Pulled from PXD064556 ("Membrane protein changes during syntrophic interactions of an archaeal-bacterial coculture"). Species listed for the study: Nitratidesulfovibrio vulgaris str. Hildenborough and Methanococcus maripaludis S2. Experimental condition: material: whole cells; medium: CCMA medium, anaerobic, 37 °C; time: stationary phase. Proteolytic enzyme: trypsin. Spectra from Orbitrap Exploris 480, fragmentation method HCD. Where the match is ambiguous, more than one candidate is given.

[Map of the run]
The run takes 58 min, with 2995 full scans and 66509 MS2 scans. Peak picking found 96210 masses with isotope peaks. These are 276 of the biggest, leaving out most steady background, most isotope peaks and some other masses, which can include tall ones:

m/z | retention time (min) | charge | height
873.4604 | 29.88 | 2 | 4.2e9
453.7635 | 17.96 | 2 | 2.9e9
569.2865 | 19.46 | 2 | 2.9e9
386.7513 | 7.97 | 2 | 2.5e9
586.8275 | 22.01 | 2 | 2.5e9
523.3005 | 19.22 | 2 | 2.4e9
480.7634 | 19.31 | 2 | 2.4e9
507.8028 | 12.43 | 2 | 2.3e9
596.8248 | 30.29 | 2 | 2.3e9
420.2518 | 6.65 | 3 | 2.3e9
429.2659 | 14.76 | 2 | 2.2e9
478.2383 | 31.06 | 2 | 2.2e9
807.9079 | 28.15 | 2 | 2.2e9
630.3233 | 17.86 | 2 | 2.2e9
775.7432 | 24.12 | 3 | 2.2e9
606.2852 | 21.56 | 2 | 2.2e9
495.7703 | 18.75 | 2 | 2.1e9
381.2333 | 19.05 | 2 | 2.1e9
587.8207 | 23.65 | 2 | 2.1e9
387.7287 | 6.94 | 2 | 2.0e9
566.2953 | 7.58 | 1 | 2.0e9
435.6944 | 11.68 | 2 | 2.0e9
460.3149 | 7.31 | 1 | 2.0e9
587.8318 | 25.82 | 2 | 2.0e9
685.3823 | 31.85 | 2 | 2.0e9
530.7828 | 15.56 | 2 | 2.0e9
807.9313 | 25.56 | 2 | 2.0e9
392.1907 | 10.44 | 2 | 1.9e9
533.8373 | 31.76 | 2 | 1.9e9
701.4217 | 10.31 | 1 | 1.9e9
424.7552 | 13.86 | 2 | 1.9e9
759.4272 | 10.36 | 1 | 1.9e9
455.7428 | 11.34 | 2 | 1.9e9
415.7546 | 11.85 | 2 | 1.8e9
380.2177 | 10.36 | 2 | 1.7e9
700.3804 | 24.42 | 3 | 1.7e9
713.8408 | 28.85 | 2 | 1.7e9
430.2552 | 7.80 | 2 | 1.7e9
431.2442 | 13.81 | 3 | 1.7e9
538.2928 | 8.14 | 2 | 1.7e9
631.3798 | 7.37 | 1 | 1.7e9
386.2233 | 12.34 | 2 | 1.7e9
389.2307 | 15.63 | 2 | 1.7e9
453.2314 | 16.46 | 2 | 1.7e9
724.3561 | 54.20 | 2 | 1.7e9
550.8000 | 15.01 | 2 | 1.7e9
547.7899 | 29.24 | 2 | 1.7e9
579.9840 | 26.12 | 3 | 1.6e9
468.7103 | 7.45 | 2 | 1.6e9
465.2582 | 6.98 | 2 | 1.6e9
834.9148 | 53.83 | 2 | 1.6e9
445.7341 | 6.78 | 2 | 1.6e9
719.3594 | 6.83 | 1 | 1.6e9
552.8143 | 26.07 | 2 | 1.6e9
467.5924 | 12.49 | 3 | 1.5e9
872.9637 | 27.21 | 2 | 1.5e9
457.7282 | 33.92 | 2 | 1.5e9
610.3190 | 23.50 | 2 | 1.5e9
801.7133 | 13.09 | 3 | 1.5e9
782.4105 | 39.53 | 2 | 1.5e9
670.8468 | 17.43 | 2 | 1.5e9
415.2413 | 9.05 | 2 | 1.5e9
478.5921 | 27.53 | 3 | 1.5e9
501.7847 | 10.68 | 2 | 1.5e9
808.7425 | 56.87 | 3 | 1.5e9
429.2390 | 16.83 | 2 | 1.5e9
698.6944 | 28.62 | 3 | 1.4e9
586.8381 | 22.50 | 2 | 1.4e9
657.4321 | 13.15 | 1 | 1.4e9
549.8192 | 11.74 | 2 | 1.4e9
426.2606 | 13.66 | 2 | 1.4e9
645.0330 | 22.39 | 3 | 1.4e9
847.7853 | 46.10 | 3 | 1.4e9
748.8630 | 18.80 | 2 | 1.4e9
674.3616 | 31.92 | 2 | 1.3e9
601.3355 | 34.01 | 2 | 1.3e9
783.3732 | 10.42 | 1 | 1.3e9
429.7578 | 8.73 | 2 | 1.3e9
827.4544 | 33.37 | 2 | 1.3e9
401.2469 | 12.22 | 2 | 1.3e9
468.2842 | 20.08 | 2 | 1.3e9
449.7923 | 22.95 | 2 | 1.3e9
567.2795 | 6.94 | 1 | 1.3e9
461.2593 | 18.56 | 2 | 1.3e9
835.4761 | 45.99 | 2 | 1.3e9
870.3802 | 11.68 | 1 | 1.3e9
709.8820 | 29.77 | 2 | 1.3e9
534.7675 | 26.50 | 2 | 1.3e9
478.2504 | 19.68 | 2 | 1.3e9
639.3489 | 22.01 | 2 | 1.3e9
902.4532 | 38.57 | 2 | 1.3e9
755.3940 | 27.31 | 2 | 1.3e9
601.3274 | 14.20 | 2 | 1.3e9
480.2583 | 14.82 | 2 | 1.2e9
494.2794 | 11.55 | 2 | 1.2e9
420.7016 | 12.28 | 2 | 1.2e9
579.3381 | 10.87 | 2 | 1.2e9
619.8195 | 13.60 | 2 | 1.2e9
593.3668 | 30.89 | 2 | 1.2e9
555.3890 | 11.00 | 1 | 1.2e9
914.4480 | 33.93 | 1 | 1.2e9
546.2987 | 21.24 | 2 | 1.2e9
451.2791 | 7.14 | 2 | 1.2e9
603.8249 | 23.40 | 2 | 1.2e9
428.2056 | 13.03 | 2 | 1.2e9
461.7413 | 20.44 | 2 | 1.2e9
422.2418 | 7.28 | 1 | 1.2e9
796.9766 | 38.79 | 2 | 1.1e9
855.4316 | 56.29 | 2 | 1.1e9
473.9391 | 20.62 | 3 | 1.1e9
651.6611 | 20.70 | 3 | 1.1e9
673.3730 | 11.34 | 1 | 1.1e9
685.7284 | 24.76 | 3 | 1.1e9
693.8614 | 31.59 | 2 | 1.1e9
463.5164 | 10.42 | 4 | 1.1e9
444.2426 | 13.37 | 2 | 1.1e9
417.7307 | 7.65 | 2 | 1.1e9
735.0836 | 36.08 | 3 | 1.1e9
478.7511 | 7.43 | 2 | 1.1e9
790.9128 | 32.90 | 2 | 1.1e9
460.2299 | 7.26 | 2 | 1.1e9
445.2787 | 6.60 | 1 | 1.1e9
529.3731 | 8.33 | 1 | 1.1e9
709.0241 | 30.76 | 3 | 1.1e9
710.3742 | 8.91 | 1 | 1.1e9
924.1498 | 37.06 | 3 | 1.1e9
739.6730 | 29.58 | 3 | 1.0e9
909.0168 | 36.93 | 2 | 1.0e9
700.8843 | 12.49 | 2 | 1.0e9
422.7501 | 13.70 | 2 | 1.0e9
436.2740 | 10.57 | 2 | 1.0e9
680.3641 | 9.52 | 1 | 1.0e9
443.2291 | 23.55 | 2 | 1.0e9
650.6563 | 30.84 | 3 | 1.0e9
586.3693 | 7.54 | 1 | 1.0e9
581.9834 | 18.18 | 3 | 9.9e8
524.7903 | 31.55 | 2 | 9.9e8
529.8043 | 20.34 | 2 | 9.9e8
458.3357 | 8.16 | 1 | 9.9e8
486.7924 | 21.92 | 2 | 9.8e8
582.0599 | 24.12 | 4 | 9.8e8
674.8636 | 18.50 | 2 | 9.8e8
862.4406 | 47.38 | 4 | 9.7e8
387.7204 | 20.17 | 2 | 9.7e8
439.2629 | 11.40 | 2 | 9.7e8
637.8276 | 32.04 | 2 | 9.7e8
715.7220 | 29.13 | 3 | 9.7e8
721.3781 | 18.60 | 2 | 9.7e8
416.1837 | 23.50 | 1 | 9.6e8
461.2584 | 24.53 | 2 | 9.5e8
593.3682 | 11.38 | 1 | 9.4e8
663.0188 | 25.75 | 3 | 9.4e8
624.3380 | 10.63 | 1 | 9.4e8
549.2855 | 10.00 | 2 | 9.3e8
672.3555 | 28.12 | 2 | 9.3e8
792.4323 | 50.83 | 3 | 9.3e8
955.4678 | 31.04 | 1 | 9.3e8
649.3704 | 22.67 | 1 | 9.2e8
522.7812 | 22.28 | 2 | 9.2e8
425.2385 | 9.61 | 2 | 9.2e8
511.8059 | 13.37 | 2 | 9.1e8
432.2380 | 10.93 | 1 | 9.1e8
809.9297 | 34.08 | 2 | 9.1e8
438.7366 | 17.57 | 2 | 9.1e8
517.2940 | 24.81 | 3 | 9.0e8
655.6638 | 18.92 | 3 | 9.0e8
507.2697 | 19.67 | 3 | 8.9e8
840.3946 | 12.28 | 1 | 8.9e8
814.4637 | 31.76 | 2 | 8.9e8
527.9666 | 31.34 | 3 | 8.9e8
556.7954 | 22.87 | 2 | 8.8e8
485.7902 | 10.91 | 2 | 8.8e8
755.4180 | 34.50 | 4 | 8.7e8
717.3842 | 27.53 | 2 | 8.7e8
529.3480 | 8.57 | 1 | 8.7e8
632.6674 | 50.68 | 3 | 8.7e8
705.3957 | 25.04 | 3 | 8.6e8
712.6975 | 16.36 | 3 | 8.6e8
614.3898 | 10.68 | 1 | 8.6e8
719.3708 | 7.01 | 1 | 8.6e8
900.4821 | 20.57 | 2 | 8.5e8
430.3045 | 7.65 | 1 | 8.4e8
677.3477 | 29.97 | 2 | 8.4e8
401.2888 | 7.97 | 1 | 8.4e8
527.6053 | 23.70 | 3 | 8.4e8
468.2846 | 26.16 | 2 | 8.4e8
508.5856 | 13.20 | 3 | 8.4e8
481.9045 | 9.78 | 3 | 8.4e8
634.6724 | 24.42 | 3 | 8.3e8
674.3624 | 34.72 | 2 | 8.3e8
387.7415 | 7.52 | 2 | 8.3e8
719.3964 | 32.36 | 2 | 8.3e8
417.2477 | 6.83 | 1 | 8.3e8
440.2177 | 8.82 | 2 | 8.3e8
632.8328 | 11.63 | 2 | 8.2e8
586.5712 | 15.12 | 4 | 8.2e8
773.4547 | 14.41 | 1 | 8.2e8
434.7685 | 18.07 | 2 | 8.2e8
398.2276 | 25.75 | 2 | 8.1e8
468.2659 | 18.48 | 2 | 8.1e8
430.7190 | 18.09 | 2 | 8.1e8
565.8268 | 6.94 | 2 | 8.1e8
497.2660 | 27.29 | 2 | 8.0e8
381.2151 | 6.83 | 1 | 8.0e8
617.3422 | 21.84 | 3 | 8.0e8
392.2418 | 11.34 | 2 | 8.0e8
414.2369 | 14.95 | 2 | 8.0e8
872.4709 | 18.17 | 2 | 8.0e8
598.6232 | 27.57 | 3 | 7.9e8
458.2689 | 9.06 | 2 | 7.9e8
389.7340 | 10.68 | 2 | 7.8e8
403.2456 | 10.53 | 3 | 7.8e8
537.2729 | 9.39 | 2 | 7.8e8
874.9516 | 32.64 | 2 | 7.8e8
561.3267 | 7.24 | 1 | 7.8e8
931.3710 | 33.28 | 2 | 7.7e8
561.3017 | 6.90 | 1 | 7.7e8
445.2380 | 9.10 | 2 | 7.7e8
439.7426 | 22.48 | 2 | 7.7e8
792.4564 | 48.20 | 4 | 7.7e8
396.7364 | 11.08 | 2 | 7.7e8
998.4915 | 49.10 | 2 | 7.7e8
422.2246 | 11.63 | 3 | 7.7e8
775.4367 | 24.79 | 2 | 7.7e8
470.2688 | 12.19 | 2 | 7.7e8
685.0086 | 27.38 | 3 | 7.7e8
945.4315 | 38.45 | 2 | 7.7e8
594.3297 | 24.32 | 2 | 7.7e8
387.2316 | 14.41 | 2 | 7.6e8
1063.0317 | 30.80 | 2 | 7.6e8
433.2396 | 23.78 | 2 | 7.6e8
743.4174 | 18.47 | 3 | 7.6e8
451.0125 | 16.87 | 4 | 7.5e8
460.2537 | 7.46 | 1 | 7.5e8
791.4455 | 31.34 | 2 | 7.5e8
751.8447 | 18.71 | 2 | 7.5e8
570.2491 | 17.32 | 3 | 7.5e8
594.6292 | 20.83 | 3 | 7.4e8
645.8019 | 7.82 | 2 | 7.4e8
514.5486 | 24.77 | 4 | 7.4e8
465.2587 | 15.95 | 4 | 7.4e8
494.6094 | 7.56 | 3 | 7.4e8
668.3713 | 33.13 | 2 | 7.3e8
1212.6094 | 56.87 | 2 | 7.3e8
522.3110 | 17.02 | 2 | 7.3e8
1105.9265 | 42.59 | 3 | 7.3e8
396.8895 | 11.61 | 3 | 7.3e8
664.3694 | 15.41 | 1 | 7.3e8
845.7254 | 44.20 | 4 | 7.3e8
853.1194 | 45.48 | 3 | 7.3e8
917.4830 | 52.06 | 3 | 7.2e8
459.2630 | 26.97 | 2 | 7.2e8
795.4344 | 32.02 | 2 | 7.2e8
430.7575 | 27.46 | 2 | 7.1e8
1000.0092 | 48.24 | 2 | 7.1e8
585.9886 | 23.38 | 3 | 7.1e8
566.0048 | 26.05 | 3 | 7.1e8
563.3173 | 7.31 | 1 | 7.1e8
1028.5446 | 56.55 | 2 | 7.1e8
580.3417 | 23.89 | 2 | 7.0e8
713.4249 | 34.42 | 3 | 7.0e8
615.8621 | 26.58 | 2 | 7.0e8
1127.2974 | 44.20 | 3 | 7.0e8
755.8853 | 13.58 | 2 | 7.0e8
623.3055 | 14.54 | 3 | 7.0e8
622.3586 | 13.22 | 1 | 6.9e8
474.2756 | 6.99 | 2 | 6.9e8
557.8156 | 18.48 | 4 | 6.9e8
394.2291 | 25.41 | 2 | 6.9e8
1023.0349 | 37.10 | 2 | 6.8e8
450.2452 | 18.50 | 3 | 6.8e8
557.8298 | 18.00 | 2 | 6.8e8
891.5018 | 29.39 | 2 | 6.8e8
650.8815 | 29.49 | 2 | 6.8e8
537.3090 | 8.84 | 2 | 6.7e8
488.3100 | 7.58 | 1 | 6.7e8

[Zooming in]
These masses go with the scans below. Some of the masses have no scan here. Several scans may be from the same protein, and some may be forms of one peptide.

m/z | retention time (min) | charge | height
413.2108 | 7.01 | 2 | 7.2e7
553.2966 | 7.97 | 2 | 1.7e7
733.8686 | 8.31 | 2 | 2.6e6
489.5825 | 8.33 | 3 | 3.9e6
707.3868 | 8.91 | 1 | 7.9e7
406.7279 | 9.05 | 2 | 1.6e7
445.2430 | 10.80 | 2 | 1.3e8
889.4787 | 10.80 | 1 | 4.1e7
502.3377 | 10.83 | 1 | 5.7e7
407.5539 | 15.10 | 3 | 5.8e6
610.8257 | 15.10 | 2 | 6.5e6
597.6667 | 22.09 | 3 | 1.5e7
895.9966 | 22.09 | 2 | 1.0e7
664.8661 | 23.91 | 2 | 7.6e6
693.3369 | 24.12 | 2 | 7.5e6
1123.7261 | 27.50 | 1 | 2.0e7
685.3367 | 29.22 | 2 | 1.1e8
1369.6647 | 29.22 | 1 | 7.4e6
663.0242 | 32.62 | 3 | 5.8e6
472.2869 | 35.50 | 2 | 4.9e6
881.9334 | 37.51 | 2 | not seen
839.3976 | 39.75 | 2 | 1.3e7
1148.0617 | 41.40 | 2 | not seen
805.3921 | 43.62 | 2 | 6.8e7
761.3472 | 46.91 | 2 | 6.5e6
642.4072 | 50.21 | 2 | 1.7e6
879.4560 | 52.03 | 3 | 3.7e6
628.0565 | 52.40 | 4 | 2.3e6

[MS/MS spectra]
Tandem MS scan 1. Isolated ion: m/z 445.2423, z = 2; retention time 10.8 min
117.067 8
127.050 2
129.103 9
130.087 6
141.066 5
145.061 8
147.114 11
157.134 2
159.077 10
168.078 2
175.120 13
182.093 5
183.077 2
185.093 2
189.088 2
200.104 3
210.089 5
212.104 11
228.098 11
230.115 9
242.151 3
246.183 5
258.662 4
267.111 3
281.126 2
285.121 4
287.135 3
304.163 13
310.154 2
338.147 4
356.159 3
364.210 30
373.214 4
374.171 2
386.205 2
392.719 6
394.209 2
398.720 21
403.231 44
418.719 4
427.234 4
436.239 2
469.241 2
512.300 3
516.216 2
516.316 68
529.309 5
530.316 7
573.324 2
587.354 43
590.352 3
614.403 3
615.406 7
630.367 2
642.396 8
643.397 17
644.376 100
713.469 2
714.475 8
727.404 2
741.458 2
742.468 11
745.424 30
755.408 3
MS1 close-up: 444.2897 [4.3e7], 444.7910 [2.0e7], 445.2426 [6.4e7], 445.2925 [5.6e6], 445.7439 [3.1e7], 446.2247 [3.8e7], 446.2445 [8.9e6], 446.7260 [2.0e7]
Explained peaks: 175.120 (y1 +R); 304.163 (y2 +E); 403.231 (y3 +V); 516.316 (y4 +L); 258.662 (y4++); 587.354 (y5 +A); 644.376 (y6 +G); 745.424 (y7 +T); 373.214 (y7++); 145.061 (b2 +GS); 374.171 (b5 +TGA); 287.135 (y2-NH3); 386.205 (y3-NH3); 364.210 (y7-H2O++); 127.050 (b2-H2O); 228.098 (b3-H2O); 285.121 (b4-H2O); 356.159 (b5-H2O); 469.241 (b6-H2O); 117.067 (a2); 436.239 (precursor-H2O++); 141.066 (int(TG-H2O)); 159.077 (int(TG)); 189.088 (int(ST)); 212.104 (int(TGA-H2O)); 230.115 (int(TGA)); 242.151 (int(GAL))
Rank 1: GSTGALVER
Assignment confidence: 0.99
Source protein: L-glutamate gamma-semialdehyde dehydrogenase (putA, Q725V6, Nitratidesulfovibrio vulgaris)

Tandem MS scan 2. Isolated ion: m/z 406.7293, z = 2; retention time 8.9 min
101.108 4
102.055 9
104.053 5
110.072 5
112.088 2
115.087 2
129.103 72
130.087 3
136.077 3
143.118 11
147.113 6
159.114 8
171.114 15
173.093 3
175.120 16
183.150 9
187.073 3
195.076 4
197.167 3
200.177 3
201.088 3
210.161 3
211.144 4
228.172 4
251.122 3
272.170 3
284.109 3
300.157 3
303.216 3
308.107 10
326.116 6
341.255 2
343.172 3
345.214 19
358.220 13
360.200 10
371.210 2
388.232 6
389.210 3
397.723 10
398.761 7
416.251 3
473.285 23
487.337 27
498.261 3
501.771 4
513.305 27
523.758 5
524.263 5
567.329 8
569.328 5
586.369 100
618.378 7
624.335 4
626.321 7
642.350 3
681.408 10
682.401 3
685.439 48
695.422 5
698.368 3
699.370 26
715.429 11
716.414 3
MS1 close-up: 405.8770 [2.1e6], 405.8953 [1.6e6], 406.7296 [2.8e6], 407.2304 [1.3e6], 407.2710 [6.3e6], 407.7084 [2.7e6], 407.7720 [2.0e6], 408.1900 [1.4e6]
Explained peaks: 147.113 (y1 +K); 345.214 (y3 +PT); 416.251 (y4 +A); 513.305 (y5 +P); 642.350 (y6 +E); 699.370 (y7 +G); 171.114 (b2 +LG); 300.157 (b3 +E); 129.103 (y1-H2O); 130.087 (y1-NH3); 624.335 (y6-H2O); 143.118 (a2); 397.723 (precursor-H2O++); 101.108 (imm. K); 102.055 (imm. E)
Rank 1: LGEPAPTK
Assignment confidence: 0.90
Source protein: tRNA uridine 5-carboxymethylaminomethyl modification enzyme MnmG (mnmG, Q72B11, Nitratidesulfovibrio vulgaris)
Apparently also in the isolation window: KVLIANR, charge 2, m/z 407.27; its peaks: 175.120 (y1); 228.172 (b2); 341.255 (b3); 360.200 (y3); 473.285 (y4); 586.369 (y5); 685.439 (y6)

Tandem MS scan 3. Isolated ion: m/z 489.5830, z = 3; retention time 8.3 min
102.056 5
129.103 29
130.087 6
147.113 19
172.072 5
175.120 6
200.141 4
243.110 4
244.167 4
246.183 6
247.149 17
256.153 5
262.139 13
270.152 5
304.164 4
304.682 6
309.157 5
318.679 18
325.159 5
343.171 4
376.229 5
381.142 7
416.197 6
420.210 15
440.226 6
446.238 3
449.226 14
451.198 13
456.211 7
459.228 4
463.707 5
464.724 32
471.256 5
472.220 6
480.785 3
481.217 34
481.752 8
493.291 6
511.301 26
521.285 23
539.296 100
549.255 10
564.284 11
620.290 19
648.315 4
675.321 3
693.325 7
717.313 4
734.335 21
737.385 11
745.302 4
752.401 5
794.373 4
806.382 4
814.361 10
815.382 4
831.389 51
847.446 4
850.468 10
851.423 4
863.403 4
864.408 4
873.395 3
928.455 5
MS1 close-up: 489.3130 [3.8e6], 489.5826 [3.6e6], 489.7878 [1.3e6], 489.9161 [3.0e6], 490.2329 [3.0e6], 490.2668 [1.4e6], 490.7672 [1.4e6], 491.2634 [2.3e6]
Explained peaks: 147.113 (y1 +K); 420.210 (y4 +SGE); 549.255 (y5 +E); 620.290 (y6 +A); 734.335 (y7 +N); 831.389 (y8 +P); 416.197 (y8++); 464.724 (y9++ +P); 343.171 (b3 +EGR); 440.226 (b4 +P); 539.296 (b5 +V); 270.152 (b5++); 318.679 (b6++ +P); 847.446 (b8 +PN); 129.103 (y1-H2O); 130.087 (y1-NH3); 717.313 (y7-NH3); 814.361 (y8-NH3); 456.211 (y9-NH3++); 521.285 (b5-H2O); 102.056 (a1); 511.301 (a5); 309.157 (int(PPN))
Rank 1: EGRPVPPNAESGEK
Assignment confidence: 0.99
Source protein: Membrane protein, putative (DVU_0027, Q72G34, Nitratidesulfovibrio vulgaris)
Apparently also in the isolation window: QGTEIM(+15.99)ER, charge 2, m/z 490.23; its peaks: 175.120 (y1); 304.164 (y2); 451.198 (y3); 564.284 (y4); 693.325 (y5); 794.373 (y6)

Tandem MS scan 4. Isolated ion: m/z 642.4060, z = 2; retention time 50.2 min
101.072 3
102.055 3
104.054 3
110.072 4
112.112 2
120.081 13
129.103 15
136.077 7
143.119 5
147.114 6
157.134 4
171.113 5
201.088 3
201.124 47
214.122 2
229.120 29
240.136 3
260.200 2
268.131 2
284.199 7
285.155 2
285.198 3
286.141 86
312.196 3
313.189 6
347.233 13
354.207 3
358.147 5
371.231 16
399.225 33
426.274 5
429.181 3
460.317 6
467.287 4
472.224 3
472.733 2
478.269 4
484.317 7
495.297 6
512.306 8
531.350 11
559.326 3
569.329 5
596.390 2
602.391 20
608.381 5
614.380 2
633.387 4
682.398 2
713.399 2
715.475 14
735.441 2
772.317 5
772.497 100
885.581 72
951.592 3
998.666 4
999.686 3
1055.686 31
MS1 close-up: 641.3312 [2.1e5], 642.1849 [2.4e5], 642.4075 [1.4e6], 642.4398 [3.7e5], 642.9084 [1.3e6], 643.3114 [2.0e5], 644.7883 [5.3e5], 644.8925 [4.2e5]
Explained peaks: 147.114 (y1 +K); 260.200 (y2 +L); 347.233 (y3 +S); 460.317 (y4 +L); 531.350 (y5 +A); 602.391 (y6 +A); 715.475 (y7 +I); 772.497 (y8 +G); 885.581 (y9 +L); 998.666 (y10 +L); 1055.686 (y11 +G); 229.120 (b2 +DL); 286.141 (b3 +G); 399.225 (b4 +L); 512.306 (b5 +L); 569.329 (b6 +G); 129.103 (y1-H2O); 268.131 (b3-H2O); 735.441 (b8-H2O); 201.124 (a2); 371.231 (a4); 484.317 (a5); 143.119 (int(LG-CO)); 171.113 (int(LG)); 284.199 (int(LGL)); 313.189 (int(GIAA))
Rank 1: DLGLLGIAALSLK
Assignment confidence: 0.99
Source protein: Membrane protein, putative (DVU_0027, Q72G34, Nitratidesulfovibrio vulgaris)

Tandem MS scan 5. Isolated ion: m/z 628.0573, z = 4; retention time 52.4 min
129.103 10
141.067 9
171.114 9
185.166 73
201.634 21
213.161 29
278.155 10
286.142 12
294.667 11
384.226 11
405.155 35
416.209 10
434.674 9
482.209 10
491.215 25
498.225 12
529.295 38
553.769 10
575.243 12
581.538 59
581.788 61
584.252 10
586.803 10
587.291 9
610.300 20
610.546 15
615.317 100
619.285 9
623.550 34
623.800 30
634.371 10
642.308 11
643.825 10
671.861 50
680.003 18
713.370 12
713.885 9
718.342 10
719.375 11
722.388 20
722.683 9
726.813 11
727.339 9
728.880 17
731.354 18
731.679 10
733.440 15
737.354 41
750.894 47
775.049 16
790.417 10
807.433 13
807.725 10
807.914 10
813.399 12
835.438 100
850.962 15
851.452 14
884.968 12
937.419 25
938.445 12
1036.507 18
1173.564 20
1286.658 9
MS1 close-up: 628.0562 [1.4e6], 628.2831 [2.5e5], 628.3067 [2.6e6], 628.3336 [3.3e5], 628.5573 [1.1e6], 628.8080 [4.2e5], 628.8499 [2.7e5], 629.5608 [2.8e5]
Explained peaks: no assignments
Rank 1: no peptide assigned

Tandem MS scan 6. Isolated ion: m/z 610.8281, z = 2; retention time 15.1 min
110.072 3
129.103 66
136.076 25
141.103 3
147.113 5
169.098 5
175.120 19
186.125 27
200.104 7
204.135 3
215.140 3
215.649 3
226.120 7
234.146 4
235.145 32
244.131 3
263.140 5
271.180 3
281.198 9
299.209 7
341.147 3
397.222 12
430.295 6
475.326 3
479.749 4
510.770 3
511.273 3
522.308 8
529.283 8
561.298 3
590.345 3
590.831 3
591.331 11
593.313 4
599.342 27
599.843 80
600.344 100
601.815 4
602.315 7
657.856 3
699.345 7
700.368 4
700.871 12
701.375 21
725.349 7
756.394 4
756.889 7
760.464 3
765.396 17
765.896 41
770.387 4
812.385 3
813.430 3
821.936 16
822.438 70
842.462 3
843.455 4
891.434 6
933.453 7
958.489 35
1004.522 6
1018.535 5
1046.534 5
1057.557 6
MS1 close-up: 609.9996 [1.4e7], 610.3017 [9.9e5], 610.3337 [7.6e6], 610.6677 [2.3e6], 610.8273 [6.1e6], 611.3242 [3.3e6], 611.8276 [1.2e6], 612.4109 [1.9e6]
Explained peaks: 175.120 (y1 +R); 522.308 (y4 +AYL); 397.222 (y6++ +RD); 511.273 (y8++ +ID); 200.104 (b2 +AQ); 699.345 (b6); 770.387 (b7 +A); 933.453 (b8 +Y); 1046.534 (b9 +L); 271.180 (y2-NH3); 891.434 (y7-NH3); 1004.522 (y8-NH3); 1018.535 (a9); 601.815 (precursor-H2O++); 602.315 (precursor-NH3++); 136.076 (imm. Y)
Rank 1: AQIDRDAYLR
Assignment confidence: 0.90
Source protein: tRNA uridine 5-carboxymethylaminomethyl modification enzyme MnmG (mnmG, Q72B11, Nitratidesulfovibrio vulgaris)

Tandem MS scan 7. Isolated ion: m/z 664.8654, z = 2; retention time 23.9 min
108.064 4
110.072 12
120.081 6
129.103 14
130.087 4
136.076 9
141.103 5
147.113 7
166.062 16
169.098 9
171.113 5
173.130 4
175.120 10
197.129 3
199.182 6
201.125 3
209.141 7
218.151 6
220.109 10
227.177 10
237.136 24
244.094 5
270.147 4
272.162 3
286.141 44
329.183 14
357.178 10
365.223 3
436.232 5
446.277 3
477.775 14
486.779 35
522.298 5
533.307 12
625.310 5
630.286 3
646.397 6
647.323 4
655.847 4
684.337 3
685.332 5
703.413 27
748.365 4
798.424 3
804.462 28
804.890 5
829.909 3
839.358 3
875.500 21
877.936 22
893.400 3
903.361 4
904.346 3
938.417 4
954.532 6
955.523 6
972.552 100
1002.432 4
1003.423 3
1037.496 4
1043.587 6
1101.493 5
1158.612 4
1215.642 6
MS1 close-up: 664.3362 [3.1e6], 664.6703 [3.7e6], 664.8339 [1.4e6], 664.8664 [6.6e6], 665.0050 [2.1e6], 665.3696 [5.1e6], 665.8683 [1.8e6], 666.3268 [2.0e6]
Explained peaks: 175.120 (y1 +R); 446.277 (y4 +ASL); 533.307 (y5 +S); 646.397 (y6 +L); 703.413 (y7 +G); 804.462 (y8 +T); 875.500 (y9 +A); 972.552 (y10 +P); 486.779 (y10++); 1043.587 (y11 +A); 522.298 (y11++); 1158.612 (y12 +D); 1215.642 (y13 +G); 171.113 (b2 +LG); 286.141 (b3 +D); 357.178 (b4 +A); 954.532 (y10-H2O); 955.523 (y10-NH3); 477.775 (y10-H2O++); 329.183 (a4); 141.103 (int(AP-CO)); 169.098 (int(AP)); 173.130 (int(LS-CO)); 201.125 (int(LS)); 244.094 (int(GDA)); 270.147 (int(PAT)); 272.162 (int(TGL))
Rank 1: LGDAPATGLSASLR
Assignment confidence: 0.99
Source protein: tRNA uridine 5-carboxymethylaminomethyl modification enzyme MnmG (mnmG, Q72B11, Nitratidesulfovibrio vulgaris)

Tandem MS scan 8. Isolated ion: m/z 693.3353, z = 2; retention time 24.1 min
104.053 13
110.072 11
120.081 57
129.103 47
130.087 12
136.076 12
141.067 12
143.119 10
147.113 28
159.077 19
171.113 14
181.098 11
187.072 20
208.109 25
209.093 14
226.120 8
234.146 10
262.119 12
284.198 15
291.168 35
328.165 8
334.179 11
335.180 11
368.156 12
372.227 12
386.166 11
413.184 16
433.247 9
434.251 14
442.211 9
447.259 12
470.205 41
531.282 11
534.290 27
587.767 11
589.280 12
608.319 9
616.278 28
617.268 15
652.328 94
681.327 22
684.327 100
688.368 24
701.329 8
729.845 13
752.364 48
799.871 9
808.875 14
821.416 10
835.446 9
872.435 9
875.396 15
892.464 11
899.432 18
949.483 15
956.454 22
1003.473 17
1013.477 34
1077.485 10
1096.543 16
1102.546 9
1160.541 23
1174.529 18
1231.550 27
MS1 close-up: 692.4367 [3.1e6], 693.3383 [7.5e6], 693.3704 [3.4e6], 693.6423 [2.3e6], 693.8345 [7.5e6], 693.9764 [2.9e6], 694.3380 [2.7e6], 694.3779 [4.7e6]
Explained peaks: 147.113 (y1 +K); 234.146 (y2 +S); 291.168 (y3 +G); 447.259 (y5 +GV); 534.290 (y6 +S); 681.327 (y7 +M(+15.99)); 752.364 (y8 +A); 899.432 (y9 +F); 956.454 (y10 +G); 1013.477 (y11 +G); 1160.541 (y12 +F); 226.120 (b2 +QP); 129.103 (y1-H2O); 130.087 (y1-NH3); 372.227 (y4-H2O); 688.368 (y8-CH4SO); 949.483 (y11-CH4SO); 1096.543 (y12-CH4SO); 208.109 (b2-H2O); 209.093 (b2-NH3); 413.184 (b4-NH3); 470.205 (b5-NH3); 1077.485 (b11-H2O); 684.327 (precursor-H2O++); 262.119 (int(FGG)); 104.053 (imm. M); 120.081 (imm. F)
Rank 1: QPFGGFAM(+15.99)SGVGSK
Assignment confidence: 0.99
Source protein: L-glutamate gamma-semialdehyde dehydrogenase (putA, Q725V6, Nitratidesulfovibrio vulgaris)

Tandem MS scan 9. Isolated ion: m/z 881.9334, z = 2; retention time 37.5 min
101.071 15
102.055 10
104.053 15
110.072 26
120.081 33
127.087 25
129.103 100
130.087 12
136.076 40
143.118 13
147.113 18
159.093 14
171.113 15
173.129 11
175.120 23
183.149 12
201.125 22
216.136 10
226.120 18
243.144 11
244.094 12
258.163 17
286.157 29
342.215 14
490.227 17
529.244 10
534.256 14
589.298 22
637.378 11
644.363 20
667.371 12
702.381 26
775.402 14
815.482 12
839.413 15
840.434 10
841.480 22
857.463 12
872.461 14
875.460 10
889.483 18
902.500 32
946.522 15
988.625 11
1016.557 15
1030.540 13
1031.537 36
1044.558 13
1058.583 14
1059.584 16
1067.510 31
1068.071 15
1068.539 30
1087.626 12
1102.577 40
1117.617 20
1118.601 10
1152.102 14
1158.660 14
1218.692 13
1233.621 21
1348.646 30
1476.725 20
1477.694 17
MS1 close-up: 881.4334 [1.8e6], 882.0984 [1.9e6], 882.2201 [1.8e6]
Explained peaks: 175.120 (y1 +R); 490.227 (y4 +EEG); 589.298 (y5 +V); 702.381 (y6 +I); 902.500 (y8 +SI); 1031.537 (y9 +E); 1102.577 (y10 +A); 1233.621 (y11 +M); 1348.646 (y12 +D); 1476.725 (y13 +Q); 286.157 (b2 +VW); 529.244 (b4 +QD); 258.163 (a2); 101.071 (imm. Q); 102.055 (imm. E); 104.053 (imm. M); 159.093 (imm. W)
Rank 1: VWQDMAESIIVEEGR with an M+1 precursor
Assignment confidence: 0.99
Source protein: tRNA uridine 5-carboxymethylaminomethyl modification enzyme MnmG (mnmG, Q72B11, Nitratidesulfovibrio vulgaris)

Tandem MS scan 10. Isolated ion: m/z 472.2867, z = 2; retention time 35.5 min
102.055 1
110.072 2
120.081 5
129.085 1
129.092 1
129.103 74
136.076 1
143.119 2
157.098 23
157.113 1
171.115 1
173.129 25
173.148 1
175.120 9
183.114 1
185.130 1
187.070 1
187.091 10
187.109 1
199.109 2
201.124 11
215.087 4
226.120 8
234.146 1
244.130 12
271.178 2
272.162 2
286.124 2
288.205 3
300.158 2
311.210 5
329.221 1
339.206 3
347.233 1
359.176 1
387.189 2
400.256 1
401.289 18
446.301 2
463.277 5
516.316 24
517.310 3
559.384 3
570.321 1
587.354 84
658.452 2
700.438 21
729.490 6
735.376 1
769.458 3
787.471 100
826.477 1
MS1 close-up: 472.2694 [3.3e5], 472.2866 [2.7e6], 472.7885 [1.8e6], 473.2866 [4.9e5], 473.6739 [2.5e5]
Explained peaks: 175.120 (y1 +R); 288.205 (y2 +L); 401.289 (y3 +I); 516.316 (y4 +D); 587.354 (y5 +A); 700.438 (y6 +L); 787.471 (y7 +S); 157.098 (b2 +GV); 244.130 (b3 +S); 271.178 (y2-NH3); 226.120 (b3-H2O); 339.206 (b4-H2O); 129.103 (a2); 463.277 (precursor-H2O++); 173.129 (int(SL-CO)); 183.114 (int(SL-H2O)); 185.130 (int(LA)); 187.070 (int(AD)); 187.109 (int(VS)); 201.124 (int(SL)); 272.162 (int(SLA)); 300.158 (int(LAD)); 387.189 (int(SLAD))
Rank 1: GVSLADILR
Assignment confidence: 0.99
Source protein: tRNA uridine 5-carboxymethylaminomethyl modification enzyme MnmG (mnmG, Q72B11, Nitratidesulfovibrio vulgaris)

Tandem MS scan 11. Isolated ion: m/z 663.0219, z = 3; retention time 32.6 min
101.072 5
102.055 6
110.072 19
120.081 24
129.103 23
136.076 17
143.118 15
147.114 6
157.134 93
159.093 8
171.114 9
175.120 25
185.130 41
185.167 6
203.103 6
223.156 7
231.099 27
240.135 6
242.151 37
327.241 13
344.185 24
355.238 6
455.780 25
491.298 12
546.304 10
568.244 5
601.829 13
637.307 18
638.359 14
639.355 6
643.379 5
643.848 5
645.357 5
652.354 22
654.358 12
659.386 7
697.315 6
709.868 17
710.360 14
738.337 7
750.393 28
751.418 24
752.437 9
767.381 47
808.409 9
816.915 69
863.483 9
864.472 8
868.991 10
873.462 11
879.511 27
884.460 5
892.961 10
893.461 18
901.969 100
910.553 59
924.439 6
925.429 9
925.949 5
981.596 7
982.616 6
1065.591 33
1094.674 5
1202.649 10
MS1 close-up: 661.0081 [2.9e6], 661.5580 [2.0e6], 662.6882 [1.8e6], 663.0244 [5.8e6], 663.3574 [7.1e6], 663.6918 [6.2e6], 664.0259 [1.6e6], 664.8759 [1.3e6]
Explained peaks: 175.120 (y1 +R); 491.298 (y4 +STK); 879.511 (y7 +QLF); 1065.591 (y8 +W); 1202.649 (y9 +H); 601.829 (y9++); 652.354 (y10++ +T); 709.868 (y11++ +D); 767.381 (y12++ +D); 816.915 (y13++ +V); 873.462 (y14++ +L); 901.969 (y15++ +G); 185.130 (b2 +AL); 242.151 (b3 +G); 355.238 (b4 +L); 808.409 (y13-NH3++); 892.961 (y15-H2O++); 893.461 (y15-NH3++); 157.134 (a2); 327.241 (a4); 143.118 (int(LG-CO)); 171.114 (int(LG)); 101.072 (imm. Q); 110.072 (imm. H); 120.081 (imm. F); 159.093 (imm. W)
Rank 1: ALGLVDDTHWQLFSTKR
Assignment confidence: 0.99
Source protein: tRNA uridine 5-carboxymethylaminomethyl modification enzyme MnmG (mnmG, Q72B11, Nitratidesulfovibrio vulgaris)
Apparently also in the isolation window: TELAPGLLQNLR, charge 2, m/z 662.89; its peaks: 231.099 (b2); 344.185 (b3); 910.553 (y8); 981.596 (y9); 1094.674 (y10)

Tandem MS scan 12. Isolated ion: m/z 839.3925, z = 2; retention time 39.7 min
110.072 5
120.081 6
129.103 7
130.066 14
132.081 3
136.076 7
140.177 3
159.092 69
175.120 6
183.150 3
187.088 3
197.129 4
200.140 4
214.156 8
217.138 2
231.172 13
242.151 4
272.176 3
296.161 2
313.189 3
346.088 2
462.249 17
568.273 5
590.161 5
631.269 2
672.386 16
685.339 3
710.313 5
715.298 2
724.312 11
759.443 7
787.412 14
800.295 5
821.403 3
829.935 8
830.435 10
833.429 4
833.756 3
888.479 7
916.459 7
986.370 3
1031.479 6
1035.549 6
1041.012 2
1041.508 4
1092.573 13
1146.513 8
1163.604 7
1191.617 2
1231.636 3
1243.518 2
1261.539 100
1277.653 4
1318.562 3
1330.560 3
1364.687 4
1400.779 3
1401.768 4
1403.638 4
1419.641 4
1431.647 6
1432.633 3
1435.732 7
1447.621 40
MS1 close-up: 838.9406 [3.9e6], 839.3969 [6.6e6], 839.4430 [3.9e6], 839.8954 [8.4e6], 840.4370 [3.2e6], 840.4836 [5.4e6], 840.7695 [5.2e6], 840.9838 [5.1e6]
Explained peaks: 231.172 (y2 +IV); 462.249 (b4); 672.386 (b6 +PI); 787.412 (b7 +D); 916.459 (b8 +E); 1031.479 (b9 +D); 1146.513 (b10 +D); 1261.539 (b11 +D); 631.269 (b11++); 1447.621 (b12 +W); 724.312 (b12++); 1243.518 (b11-H2O); 346.088 (int(DDD)); 120.081 (imm. F); 159.092 (imm. W)
Rank 1: RGFTPIDEDDDWIV
Assignment confidence: 0.99
Source protein: L-glutamate gamma-semialdehyde dehydrogenase (putA, Q725V6, Nitratidesulfovibrio vulgaris)
Apparently also in the isolation window: QIASNAGFEGSIVVER, charge 2, m/z 838.94; its peaks: 175.120 (y1); 242.151 (b2); 313.189 (b3); 759.443 (y7); 888.479 (y8); 1035.549 (y9); 1092.573 (y10); 1277.653 (y12); 1364.687 (y13); 1435.732 (y14)

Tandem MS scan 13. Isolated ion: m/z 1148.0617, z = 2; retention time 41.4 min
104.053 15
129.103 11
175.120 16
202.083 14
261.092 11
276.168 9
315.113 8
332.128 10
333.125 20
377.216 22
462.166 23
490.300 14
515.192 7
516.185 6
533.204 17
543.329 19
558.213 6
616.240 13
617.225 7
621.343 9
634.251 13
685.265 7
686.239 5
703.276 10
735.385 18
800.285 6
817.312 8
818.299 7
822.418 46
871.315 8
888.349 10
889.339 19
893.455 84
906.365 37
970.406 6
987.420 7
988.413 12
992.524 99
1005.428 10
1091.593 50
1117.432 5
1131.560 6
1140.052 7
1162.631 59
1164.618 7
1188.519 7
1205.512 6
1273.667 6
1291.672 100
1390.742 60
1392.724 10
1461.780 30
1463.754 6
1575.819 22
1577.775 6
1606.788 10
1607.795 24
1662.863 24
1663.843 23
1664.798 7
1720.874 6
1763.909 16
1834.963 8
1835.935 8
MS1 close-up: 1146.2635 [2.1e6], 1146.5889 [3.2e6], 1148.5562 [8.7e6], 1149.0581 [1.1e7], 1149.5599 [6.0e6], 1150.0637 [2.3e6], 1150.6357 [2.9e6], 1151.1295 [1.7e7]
Explained peaks: 175.120 (y1 +R); 276.168 (y2 +T); 543.329 (y5 +PGL); 1606.788 (y14); 261.092 (b2 +ME); 104.053 (imm. M)
Rank 1: MEDTVLPEDMDYTVIPGLTR
Assignment confidence: 0.90
Source protein: tRNA uridine 5-carboxymethylaminomethyl modification enzyme MnmG (mnmG, Q72B11, Nitratidesulfovibrio vulgaris)

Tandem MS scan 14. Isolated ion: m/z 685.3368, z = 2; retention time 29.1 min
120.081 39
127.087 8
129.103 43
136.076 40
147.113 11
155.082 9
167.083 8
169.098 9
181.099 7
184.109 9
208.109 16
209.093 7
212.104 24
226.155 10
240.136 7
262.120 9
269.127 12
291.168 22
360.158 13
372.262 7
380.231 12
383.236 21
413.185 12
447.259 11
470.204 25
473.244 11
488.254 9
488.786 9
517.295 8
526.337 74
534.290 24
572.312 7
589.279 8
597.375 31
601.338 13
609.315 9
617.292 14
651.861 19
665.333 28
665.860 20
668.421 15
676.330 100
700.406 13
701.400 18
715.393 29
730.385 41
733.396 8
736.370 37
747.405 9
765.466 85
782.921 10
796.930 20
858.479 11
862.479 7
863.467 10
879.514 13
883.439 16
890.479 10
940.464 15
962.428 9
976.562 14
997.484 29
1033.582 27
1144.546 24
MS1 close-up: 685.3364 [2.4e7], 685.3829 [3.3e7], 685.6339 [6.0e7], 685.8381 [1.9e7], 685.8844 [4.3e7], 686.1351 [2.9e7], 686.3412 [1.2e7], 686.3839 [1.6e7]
Compared with scan 8, the neutral mass is about 16.00 Da lighter. The peaks in common include scan 8's y1, y3, y5 and y6. Moved by the same mass: that scan's y7 to 665.333, y8 to 736.370, y9 to 883.439, y10 to 940.464, y11 to 997.484.
Explained peaks: 147.113 (y1 +K); 291.168 (y3 +GS); 447.259 (y5 +GV); 534.290 (y6 +S); 665.333 (y7 +M); 736.370 (y8 +A); 883.439 (y9 +F); 940.464 (y10 +G); 997.484 (y11 +G); 1144.546 (y12 +F); 129.103 (y1-H2O); 208.109 (b2-H2O); 209.093 (b2-NH3); 413.185 (b4-NH3); 470.204 (b5-NH3); 962.428 (b10-H2O); 676.330 (precursor-H2O++); 262.120 (int(FGG)); 120.081 (imm. F)
Rank 1: QPFGGFAMSGVGSK
Assignment confidence: 0.99
Source protein: L-glutamate gamma-semialdehyde dehydrogenase (putA, Q725V6, Nitratidesulfovibrio vulgaris)
Apparently also in the isolation window: KMVEEIKPDFIVYIGPNPAAPGPKK, charge 4, m/z 685.38; its peaks: 372.262 (y3); 488.254 (b4); 526.337 (y5); 597.375 (y6); 730.385 (b6); 765.466 (y8); 858.479 (b7); 879.514 (y9); 976.562 (y10); 1033.582 (y11)

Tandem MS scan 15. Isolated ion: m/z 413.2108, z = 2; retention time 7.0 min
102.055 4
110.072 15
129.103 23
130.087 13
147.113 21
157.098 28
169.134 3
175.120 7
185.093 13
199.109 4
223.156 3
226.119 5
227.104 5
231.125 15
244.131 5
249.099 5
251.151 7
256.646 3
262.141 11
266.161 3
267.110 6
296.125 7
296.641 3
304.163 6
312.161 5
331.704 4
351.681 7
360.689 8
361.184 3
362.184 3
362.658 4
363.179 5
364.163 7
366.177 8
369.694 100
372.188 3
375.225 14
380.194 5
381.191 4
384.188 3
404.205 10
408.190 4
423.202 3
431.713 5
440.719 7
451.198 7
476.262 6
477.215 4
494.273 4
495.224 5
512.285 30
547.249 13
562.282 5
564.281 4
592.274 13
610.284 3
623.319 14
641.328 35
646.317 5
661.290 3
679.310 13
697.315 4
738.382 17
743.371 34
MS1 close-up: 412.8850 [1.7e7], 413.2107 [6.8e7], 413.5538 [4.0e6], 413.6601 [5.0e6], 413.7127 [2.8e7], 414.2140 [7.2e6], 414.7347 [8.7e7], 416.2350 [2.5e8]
Explained peaks: 147.113 (y1 +K); 262.141 (y2 +D); 375.225 (y3 +L); 512.285 (y4 +H); 256.646 (y4++); 641.328 (y5 +E); 738.382 (y6 +P); 369.694 (y6++); 185.093 (b2 +SP); 451.198 (b4 +EH); 564.281 (b5 +L); 679.310 (b6 +D); 129.103 (y1-H2O); 130.087 (y1-NH3); 244.131 (y2-H2O); 494.273 (y4-H2O); 623.319 (y5-H2O); 312.161 (y5-H2O++); 360.689 (y6-H2O++); 361.184 (y6-NH3++); 296.125 (b3-H2O); 661.290 (b6-H2O); 157.098 (a2); 423.202 (a4); 404.205 (precursor-H2O++); 199.109 (int(PE-CO)); 223.156 (int(HL-CO)); 227.104 (int(PE)); 249.099 (int(EH-H2O)); 251.151 (int(HL)); 267.110 (int(EH)); 362.184 (int(EHL-H2O)); 364.163 (int(PEH)); 366.177 (int(HLD)); 380.194 (int(EHL)); 495.224 (int(EHLD)); 592.274 (int(PEHLD)); 102.055 (imm. E); 110.072 (imm. H)
Rank 1: SPEHLDK
Assignment confidence: 0.99
Source protein: L-glutamate gamma-semialdehyde dehydrogenase (putA, Q725V6, Nitratidesulfovibrio vulgaris)

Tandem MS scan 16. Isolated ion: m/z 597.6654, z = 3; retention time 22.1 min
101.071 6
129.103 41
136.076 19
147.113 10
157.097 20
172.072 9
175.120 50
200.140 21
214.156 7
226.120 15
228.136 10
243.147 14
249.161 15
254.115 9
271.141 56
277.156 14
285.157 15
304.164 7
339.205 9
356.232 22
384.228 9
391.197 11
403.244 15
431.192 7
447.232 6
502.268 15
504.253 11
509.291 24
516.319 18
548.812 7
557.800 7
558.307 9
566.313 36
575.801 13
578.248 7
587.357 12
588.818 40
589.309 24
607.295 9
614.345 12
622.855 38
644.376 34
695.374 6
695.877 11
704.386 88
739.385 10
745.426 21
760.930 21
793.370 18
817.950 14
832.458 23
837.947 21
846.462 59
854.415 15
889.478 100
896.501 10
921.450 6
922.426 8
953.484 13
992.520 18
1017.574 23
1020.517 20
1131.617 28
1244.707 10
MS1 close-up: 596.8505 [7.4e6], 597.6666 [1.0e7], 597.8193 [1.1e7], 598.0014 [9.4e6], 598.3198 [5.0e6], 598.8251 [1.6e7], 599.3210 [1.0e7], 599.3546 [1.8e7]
Relative to scan 1, this peptide measures about 901.50 Da heavier. The peaks in common include that scan's y1, y2, y4, y5, y6 and y7.
Explained peaks: 175.120 (y1 +R); 304.164 (y2 +E); 516.319 (y4 +LV); 587.357 (y5 +A); 644.376 (y6 +G); 745.426 (y7 +T); 832.458 (y8 +S); 889.478 (y9 +G); 1017.574 (y10 +K); 509.291 (y10++); 1131.617 (y11 +N); 566.313 (y11++); 1244.707 (y12 +L); 622.855 (y12++); 704.386 (y13++ +Y); 760.930 (y14++ +L); 817.950 (y15++ +N); 846.462 (y16++ +G); 157.097 (b2 +VG); 271.141 (b3 +N); 384.228 (b4 +L); 557.800 (y11-NH3++); 614.345 (y12-NH3++); 695.877 (y13-NH3++); 837.947 (y16-NH3++); 254.115 (b3-NH3); 129.103 (a2); 243.147 (a3); 356.232 (a4); 172.072 (int(GN)); 200.140 (int(NL-CO)); 228.136 (int(NL)); 249.161 (int(LY-CO)); 277.156 (int(LY)); 285.157 (int(GNL)); 391.197 (int(NLY)); 136.076 (imm. Y); 558.307 (y11-NH3++ isotope)
Rank 1: VGNLYLNKGSTGALVER
Assignment confidence: 0.99
Source protein: L-glutamate gamma-semialdehyde dehydrogenase (putA, Q725V6, Nitratidesulfovibrio vulgaris)

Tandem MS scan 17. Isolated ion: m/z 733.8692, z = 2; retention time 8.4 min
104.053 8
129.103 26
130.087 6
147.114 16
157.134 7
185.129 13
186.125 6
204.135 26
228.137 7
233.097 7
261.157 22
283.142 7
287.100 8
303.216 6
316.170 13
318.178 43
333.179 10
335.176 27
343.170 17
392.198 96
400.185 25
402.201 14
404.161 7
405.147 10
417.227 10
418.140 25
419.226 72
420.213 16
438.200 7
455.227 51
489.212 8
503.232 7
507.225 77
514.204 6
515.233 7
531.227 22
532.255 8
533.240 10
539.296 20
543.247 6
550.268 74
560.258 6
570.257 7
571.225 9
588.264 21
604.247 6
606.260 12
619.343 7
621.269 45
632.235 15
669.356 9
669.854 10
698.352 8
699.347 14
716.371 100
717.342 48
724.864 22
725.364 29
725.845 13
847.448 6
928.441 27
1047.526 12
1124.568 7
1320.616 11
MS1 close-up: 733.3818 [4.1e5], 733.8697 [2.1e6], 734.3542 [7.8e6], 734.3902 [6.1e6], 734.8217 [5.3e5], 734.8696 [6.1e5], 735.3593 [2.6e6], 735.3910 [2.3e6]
The same neutral mass as scan 3, in a different charge state and at about the same time. The peaks in common include scan 3's b3, b5, b8, y1 and y4.
Explained peaks: 147.114 (y1 +K); 333.179 (y3 +GE); 420.213 (y4 +S); 928.441 (y9); 1124.568 (y11 +PV); 669.356 (y13++ +GR); 343.170 (b3 +EGR); 539.296 (b5 +PV); 847.448 (b8 +PPN); 1047.526 (b10 +AE); 1320.616 (b13 +SGE); 129.103 (y1-H2O); 130.087 (y1-NH3); 402.201 (y4-H2O); 716.371 (b7-NH3); 724.864 (precursor-H2O++); 725.364 (precursor-NH3++); 283.142 (int(PNA)); 669.854 (y13++ isotope)
Rank 1: EGRPVPPNAESGEK
Assignment confidence: 0.95
Source protein: Membrane protein, putative (DVU_0027, Q72G34, Nitratidesulfovibrio vulgaris)

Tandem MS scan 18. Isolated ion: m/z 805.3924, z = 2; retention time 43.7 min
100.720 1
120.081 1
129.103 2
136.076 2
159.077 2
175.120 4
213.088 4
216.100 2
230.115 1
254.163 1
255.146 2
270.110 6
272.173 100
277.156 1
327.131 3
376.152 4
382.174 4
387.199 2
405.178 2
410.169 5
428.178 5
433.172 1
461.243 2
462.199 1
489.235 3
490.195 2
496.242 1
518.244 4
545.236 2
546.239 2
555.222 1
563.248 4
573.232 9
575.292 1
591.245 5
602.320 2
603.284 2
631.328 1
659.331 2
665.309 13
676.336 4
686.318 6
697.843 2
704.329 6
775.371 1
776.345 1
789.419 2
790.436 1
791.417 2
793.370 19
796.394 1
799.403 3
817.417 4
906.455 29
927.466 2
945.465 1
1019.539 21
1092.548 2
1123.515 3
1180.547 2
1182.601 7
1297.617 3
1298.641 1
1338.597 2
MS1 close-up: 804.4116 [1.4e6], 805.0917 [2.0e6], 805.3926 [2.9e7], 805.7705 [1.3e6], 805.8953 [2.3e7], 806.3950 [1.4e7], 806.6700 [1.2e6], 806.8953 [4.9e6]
Explained peaks: 175.120 (y1 +R); 272.173 (y2 +P); 387.199 (y3 +D); 518.244 (y4 +M); 665.309 (y5 +F); 793.370 (y6 +Q); 906.455 (y7 +L); 1019.539 (y8 +L); 1182.601 (y9 +Y); 1297.617 (y10 +D); 697.843 (y11++ +P); 159.077 (b2 +TG); 216.100 (b3 +G); 428.178 (b5 +PD); 591.245 (b6 +Y); 704.329 (b7 +L); 817.417 (b8 +L); 945.465 (b9 +Q); 1092.548 (b10 +F); 1338.597 (b12 +MD); 254.163 (y2-H2O); 255.146 (y2-NH3); 776.345 (y6-NH3); 410.169 (b5-H2O); 573.232 (b6-H2O); 686.318 (b7-H2O); 799.403 (b8-H2O); 927.466 (b9-H2O); 563.248 (a6); 676.336 (a7); 789.419 (a8); 796.394 (precursor-H2O++); 213.088 (int(PD)); 270.110 (int(GPD)); 277.156 (int(YL)); 327.131 (int(GGPD)); 376.152 (int(PDY)); 433.172 (int(GPDY)); 489.235 (int(PDYL)); 602.320 (int(PDYLL)); 120.081 (imm. F); 136.076 (imm. Y)
Rank 1: TGGPDYLLQFMDPR
Assignment confidence: 0.99
Source protein: L-glutamate gamma-semialdehyde dehydrogenase (putA, Q725V6, Nitratidesulfovibrio vulgaris)

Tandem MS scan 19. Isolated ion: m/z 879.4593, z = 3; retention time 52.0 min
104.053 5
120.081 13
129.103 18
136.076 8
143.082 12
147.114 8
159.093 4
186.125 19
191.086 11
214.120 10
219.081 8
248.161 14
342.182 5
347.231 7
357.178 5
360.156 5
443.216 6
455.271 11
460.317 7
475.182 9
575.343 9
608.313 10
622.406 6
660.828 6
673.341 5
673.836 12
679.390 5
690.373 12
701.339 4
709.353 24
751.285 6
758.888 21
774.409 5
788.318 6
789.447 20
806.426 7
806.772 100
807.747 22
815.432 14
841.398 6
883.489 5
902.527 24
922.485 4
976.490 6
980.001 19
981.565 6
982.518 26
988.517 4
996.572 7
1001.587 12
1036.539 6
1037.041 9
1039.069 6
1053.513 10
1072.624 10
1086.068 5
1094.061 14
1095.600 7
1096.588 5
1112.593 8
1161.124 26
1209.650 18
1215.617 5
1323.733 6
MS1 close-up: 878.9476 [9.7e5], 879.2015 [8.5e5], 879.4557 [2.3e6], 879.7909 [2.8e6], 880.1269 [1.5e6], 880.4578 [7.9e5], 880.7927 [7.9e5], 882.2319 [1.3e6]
Explained peaks: 147.114 (y1 +K); 248.161 (y2 +T); 347.231 (y3 +V); 460.317 (y4 +L); 575.343 (y5 +D); 690.373 (y6 +D); 789.447 (y7 +V); 902.527 (y8 +L); 1001.587 (y9 +V); 1072.624 (y10 +A); 982.518 (y18++); 1039.069 (y19++ +L); 1112.593 (y20++ +F); 1161.124 (y21++ +P); 1209.650 (y22++ +P); 806.772 (y22+++); 219.081 (b2 +SM); 673.341 (b6); 129.103 (y1-H2O); 191.086 (a2); 342.182 (int(PPF)); 443.216 (int(LVDD)); 455.271 (int(PPFL)); 104.053 (imm. M); 120.081 (imm. F); 136.076 (imm. Y)
Rank 1: SMPPFLPGRDTAYMAVLVDDLVTK
Assignment confidence: 0.99
Source protein: tRNA uridine 5-carboxymethylaminomethyl modification enzyme MnmG (mnmG, Q72B11, Nitratidesulfovibrio vulgaris)

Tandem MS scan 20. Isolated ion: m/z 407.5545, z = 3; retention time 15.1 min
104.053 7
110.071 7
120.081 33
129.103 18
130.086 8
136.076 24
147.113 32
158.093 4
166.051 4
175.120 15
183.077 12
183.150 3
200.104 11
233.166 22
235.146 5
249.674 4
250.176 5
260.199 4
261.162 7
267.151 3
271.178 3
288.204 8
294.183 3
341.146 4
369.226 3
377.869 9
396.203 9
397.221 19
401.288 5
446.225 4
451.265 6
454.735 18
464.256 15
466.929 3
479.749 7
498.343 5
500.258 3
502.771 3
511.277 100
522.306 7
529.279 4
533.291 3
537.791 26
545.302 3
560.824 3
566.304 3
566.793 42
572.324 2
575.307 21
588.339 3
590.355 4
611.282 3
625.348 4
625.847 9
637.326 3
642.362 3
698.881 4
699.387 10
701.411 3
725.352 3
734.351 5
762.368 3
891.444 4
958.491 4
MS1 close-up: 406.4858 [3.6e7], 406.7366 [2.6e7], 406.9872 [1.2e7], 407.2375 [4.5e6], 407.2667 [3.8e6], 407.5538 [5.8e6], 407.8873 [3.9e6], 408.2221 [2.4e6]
The same neutral mass as scan 6, in a different charge state and at about the same time. Recurring here: that scan's b2, y1, y4, y6++ and y8++.
Explained peaks: 175.120 (y1 +R); 288.204 (y2 +L); 451.265 (y3 +Y); 522.306 (y4 +A); 397.221 (y6++ +RD); 454.735 (y7++ +D); 511.277 (y8++ +I); 575.307 (y9++ +Q); 200.104 (b2 +AQ); 158.093 (y1-NH3); 271.178 (y2-NH3); 891.444 (y7-NH3); 446.225 (y7-NH3++); 566.793 (y9-NH3++); 183.077 (b2-NH3); 566.304 (b5-H2O); 136.076 (imm. Y)
Rank 1: AQIDRDAYLR
Assignment confidence: 0.99
Source protein: tRNA uridine 5-carboxymethylaminomethyl modification enzyme MnmG (mnmG, Q72B11, Nitratidesulfovibrio vulgaris)

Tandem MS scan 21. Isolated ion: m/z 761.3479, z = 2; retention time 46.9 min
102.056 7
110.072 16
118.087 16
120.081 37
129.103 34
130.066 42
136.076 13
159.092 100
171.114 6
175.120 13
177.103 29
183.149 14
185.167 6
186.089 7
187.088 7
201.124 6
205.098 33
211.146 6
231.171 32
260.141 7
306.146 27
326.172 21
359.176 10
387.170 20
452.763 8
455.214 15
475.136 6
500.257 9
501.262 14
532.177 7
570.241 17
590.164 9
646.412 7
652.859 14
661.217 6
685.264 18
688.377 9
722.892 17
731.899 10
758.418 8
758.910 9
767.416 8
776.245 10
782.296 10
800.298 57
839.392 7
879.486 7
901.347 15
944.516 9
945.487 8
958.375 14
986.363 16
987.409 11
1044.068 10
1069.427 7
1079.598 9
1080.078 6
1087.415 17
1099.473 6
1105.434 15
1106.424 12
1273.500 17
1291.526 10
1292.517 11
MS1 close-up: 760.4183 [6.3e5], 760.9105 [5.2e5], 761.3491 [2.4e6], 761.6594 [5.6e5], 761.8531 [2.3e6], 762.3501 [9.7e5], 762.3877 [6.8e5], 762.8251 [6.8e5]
Against scan 12, this peptide measures about 156.09 Da lighter. Recurring here: scan 12's y2. Shifted by that mass: scan 12's b11 to 1105.434 (b10 here), b12 to 1291.526 (b11 here).
Explained peaks: 118.087 (y1 +V); 231.171 (y2 +I); 205.098 (b2 +GF); 306.146 (b3 +T); 1105.434 (b10); 1291.526 (b11 +W); 187.088 (b2-H2O); 1273.500 (b11-H2O); 177.103 (a2); 326.172 (int(PID)); 455.214 (int(PIDE)); 475.136 (int(DEDD)); 570.241 (int(PIDED)); 102.056 (imm. E); 120.081 (imm. F); 159.092 (imm. W)
Rank 1: GFTPIDEDDDWIV
Assignment confidence: 0.75
Source protein: L-glutamate gamma-semialdehyde dehydrogenase (putA, Q725V6, Nitratidesulfovibrio vulgaris), if the peptide is right

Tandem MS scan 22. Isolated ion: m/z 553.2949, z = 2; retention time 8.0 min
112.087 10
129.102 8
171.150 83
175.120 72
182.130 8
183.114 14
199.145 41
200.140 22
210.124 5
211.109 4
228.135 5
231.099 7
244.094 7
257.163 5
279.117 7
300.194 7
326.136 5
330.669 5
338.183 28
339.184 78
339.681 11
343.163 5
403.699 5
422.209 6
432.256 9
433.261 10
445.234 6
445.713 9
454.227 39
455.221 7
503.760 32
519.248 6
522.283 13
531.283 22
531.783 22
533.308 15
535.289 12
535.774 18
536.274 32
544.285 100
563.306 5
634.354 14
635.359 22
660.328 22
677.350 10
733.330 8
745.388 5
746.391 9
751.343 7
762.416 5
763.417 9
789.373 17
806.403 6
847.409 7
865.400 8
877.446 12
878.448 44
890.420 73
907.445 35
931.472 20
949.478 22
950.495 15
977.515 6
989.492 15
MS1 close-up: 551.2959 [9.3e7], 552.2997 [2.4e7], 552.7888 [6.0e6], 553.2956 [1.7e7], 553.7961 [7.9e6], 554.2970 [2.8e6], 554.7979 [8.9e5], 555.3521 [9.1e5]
Explained peaks: 175.120 (y1 +R); 563.306 (y4 +TMR); 677.350 (y5 +N); 339.184 (y5++); 806.403 (y6 +E); 403.699 (y6++); 907.445 (y7 +T); 454.227 (y7++); 503.760 (y8++ +V); 199.145 (b2 +VV); 300.194 (b3 +T); 931.472 (b8); 445.234 (y3-NH3); 660.328 (y5-NH3); 330.669 (y5-NH3++); 789.373 (y6-NH3); 890.420 (y7-NH3); 445.713 (y7-NH3++); 989.492 (y8-NH3); 171.150 (a2); 544.285 (precursor-H2O++); 231.099 (int(TE)); 244.094 (int(EN)); 112.087 (imm. R-NH3)
Rank 1: VVTENTMRR
Assignment confidence: 0.99
Source protein: L-glutamate gamma-semialdehyde dehydrogenase (putA, Q725V6, Nitratidesulfovibrio vulgaris)

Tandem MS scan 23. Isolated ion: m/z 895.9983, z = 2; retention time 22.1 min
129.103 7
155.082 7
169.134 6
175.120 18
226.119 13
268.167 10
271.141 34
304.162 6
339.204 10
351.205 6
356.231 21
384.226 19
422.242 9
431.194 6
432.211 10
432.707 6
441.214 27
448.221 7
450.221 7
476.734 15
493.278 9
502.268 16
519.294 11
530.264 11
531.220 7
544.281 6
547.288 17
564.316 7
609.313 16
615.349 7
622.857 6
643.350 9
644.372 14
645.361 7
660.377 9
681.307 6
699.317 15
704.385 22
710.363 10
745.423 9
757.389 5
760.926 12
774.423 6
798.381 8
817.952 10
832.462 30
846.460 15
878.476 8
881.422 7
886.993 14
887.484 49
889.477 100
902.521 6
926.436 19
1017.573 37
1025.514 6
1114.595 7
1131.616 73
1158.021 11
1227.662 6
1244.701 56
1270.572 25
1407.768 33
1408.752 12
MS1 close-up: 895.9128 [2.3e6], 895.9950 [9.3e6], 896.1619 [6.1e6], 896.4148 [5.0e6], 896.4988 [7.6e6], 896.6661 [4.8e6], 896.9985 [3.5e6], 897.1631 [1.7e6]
Same neutral mass as scan 16, in a different charge state and at about the same time. Shared peaks include scan 16's y10, y11, y12, y12++, y13++, y14++, y15++ and y16++.
Explained peaks: 175.120 (y1 +R); 304.162 (y2 +E); 644.372 (y6); 745.423 (y7 +T); 832.462 (y8 +S); 889.477 (y9 +G); 1017.573 (y10 +K); 1131.616 (y11 +N); 1244.701 (y12 +L); 622.857 (y12++); 1407.768 (y13 +Y); 704.385 (y13++); 760.926 (y14++ +L); 817.952 (y15++ +N); 846.460 (y16++ +G); 271.141 (b3 +VGN); 384.226 (b4 +L); 547.288 (b5 +Y); 660.377 (b6 +L); 774.423 (b7 +N); 902.521 (b8 +K); 1114.595 (y11-NH3); 1227.662 (y12-NH3); 530.264 (b5-NH3); 643.350 (b6-NH3); 757.389 (b7-NH3); 129.103 (a2); 356.231 (a4); 519.294 (a5); 886.993 (precursor-H2O++); 887.484 (precursor-NH3++); 448.221 (int(GNLY))
Rank 1: VGNLYLNKGSTGALVER
Assignment confidence: 0.99
Source protein: L-glutamate gamma-semialdehyde dehydrogenase (putA, Q725V6, Nitratidesulfovibrio vulgaris)

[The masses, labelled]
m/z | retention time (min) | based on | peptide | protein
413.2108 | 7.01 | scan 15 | SPEHLDK | putA
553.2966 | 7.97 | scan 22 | VVTENTMRR | putA
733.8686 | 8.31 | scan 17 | EGRPVPPNAESGEK | Membrane protein, putative (Q72G34)
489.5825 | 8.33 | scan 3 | EGRPVPPNAESGEK | Membrane protein, putative (Q72G34)
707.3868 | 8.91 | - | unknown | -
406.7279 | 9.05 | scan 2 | LGEPAPTK | mnmG
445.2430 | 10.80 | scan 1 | GSTGALVER | putA
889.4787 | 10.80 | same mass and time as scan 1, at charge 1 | GSTGALVER | putA
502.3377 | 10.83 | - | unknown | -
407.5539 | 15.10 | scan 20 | AQIDRDAYLR | mnmG
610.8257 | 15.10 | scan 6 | AQIDRDAYLR | mnmG
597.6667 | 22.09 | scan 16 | VGNLYLNKGSTGALVER | putA
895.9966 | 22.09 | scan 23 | VGNLYLNKGSTGALVER | putA
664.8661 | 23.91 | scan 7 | LGDAPATGLSASLR | mnmG
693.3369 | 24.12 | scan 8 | QPFGGFAM(+15.99)SGVGSK | putA
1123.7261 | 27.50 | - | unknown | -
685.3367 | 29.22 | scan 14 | QPFGGFAMSGVGSK | putA
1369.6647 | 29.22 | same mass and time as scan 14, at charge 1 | QPFGGFAMSGVGSK | putA
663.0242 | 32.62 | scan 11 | ALGLVDDTHWQLFSTKR | mnmG
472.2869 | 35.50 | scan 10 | GVSLADILR | mnmG
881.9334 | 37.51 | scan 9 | VWQDMAESIIVEEGR with an M+1 precursor | mnmG
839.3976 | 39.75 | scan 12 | RGFTPIDEDDDWIV | putA
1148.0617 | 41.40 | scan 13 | MEDTVLPEDMDYTVIPGLTR | mnmG
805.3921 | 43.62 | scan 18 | TGGPDYLLQFMDPR | putA
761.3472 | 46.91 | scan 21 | GFTPIDEDDDWIV (uncertain) | putA, if the peptide is right
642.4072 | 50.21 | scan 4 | DLGLLGIAALSLK | Membrane protein, putative (Q72G34)
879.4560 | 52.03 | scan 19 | SMPPFLPGRDTAYMAVLVDDLVTK | mnmG
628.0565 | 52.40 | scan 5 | unknown | -

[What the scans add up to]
- Scans 1, 8, 12, 14, 15, 16, 18, 22 and 23: 7 peptides of L-glutamate gamma-semialdehyde dehydrogenase (putA, Q725V6, Nitratidesulfovibrio vulgaris). These scans cover residues 927-933 and 940-1006 of its 1006 residues. Scan 21 may belong here too.
- Scans 2, 6, 7, 9, 10, 11, 13, 19 and 20: 8 peptides of tRNA uridine 5-carboxymethylaminomethyl modification enzyme MnmG (mnmG, Q72B11, Nitratidesulfovibrio vulgaris). These scans cover residues 103-112, 126-140, 181-194, 402-425, 459-475, 503-519 and 569-588 of its 629 residues.
- Scans 3, 4 and 17: 2 peptides of Membrane protein, putative (DVU_0027, Q72G34, Nitratidesulfovibrio vulgaris). These scans cover residues 238-251 and 297-309 of its 474 residues.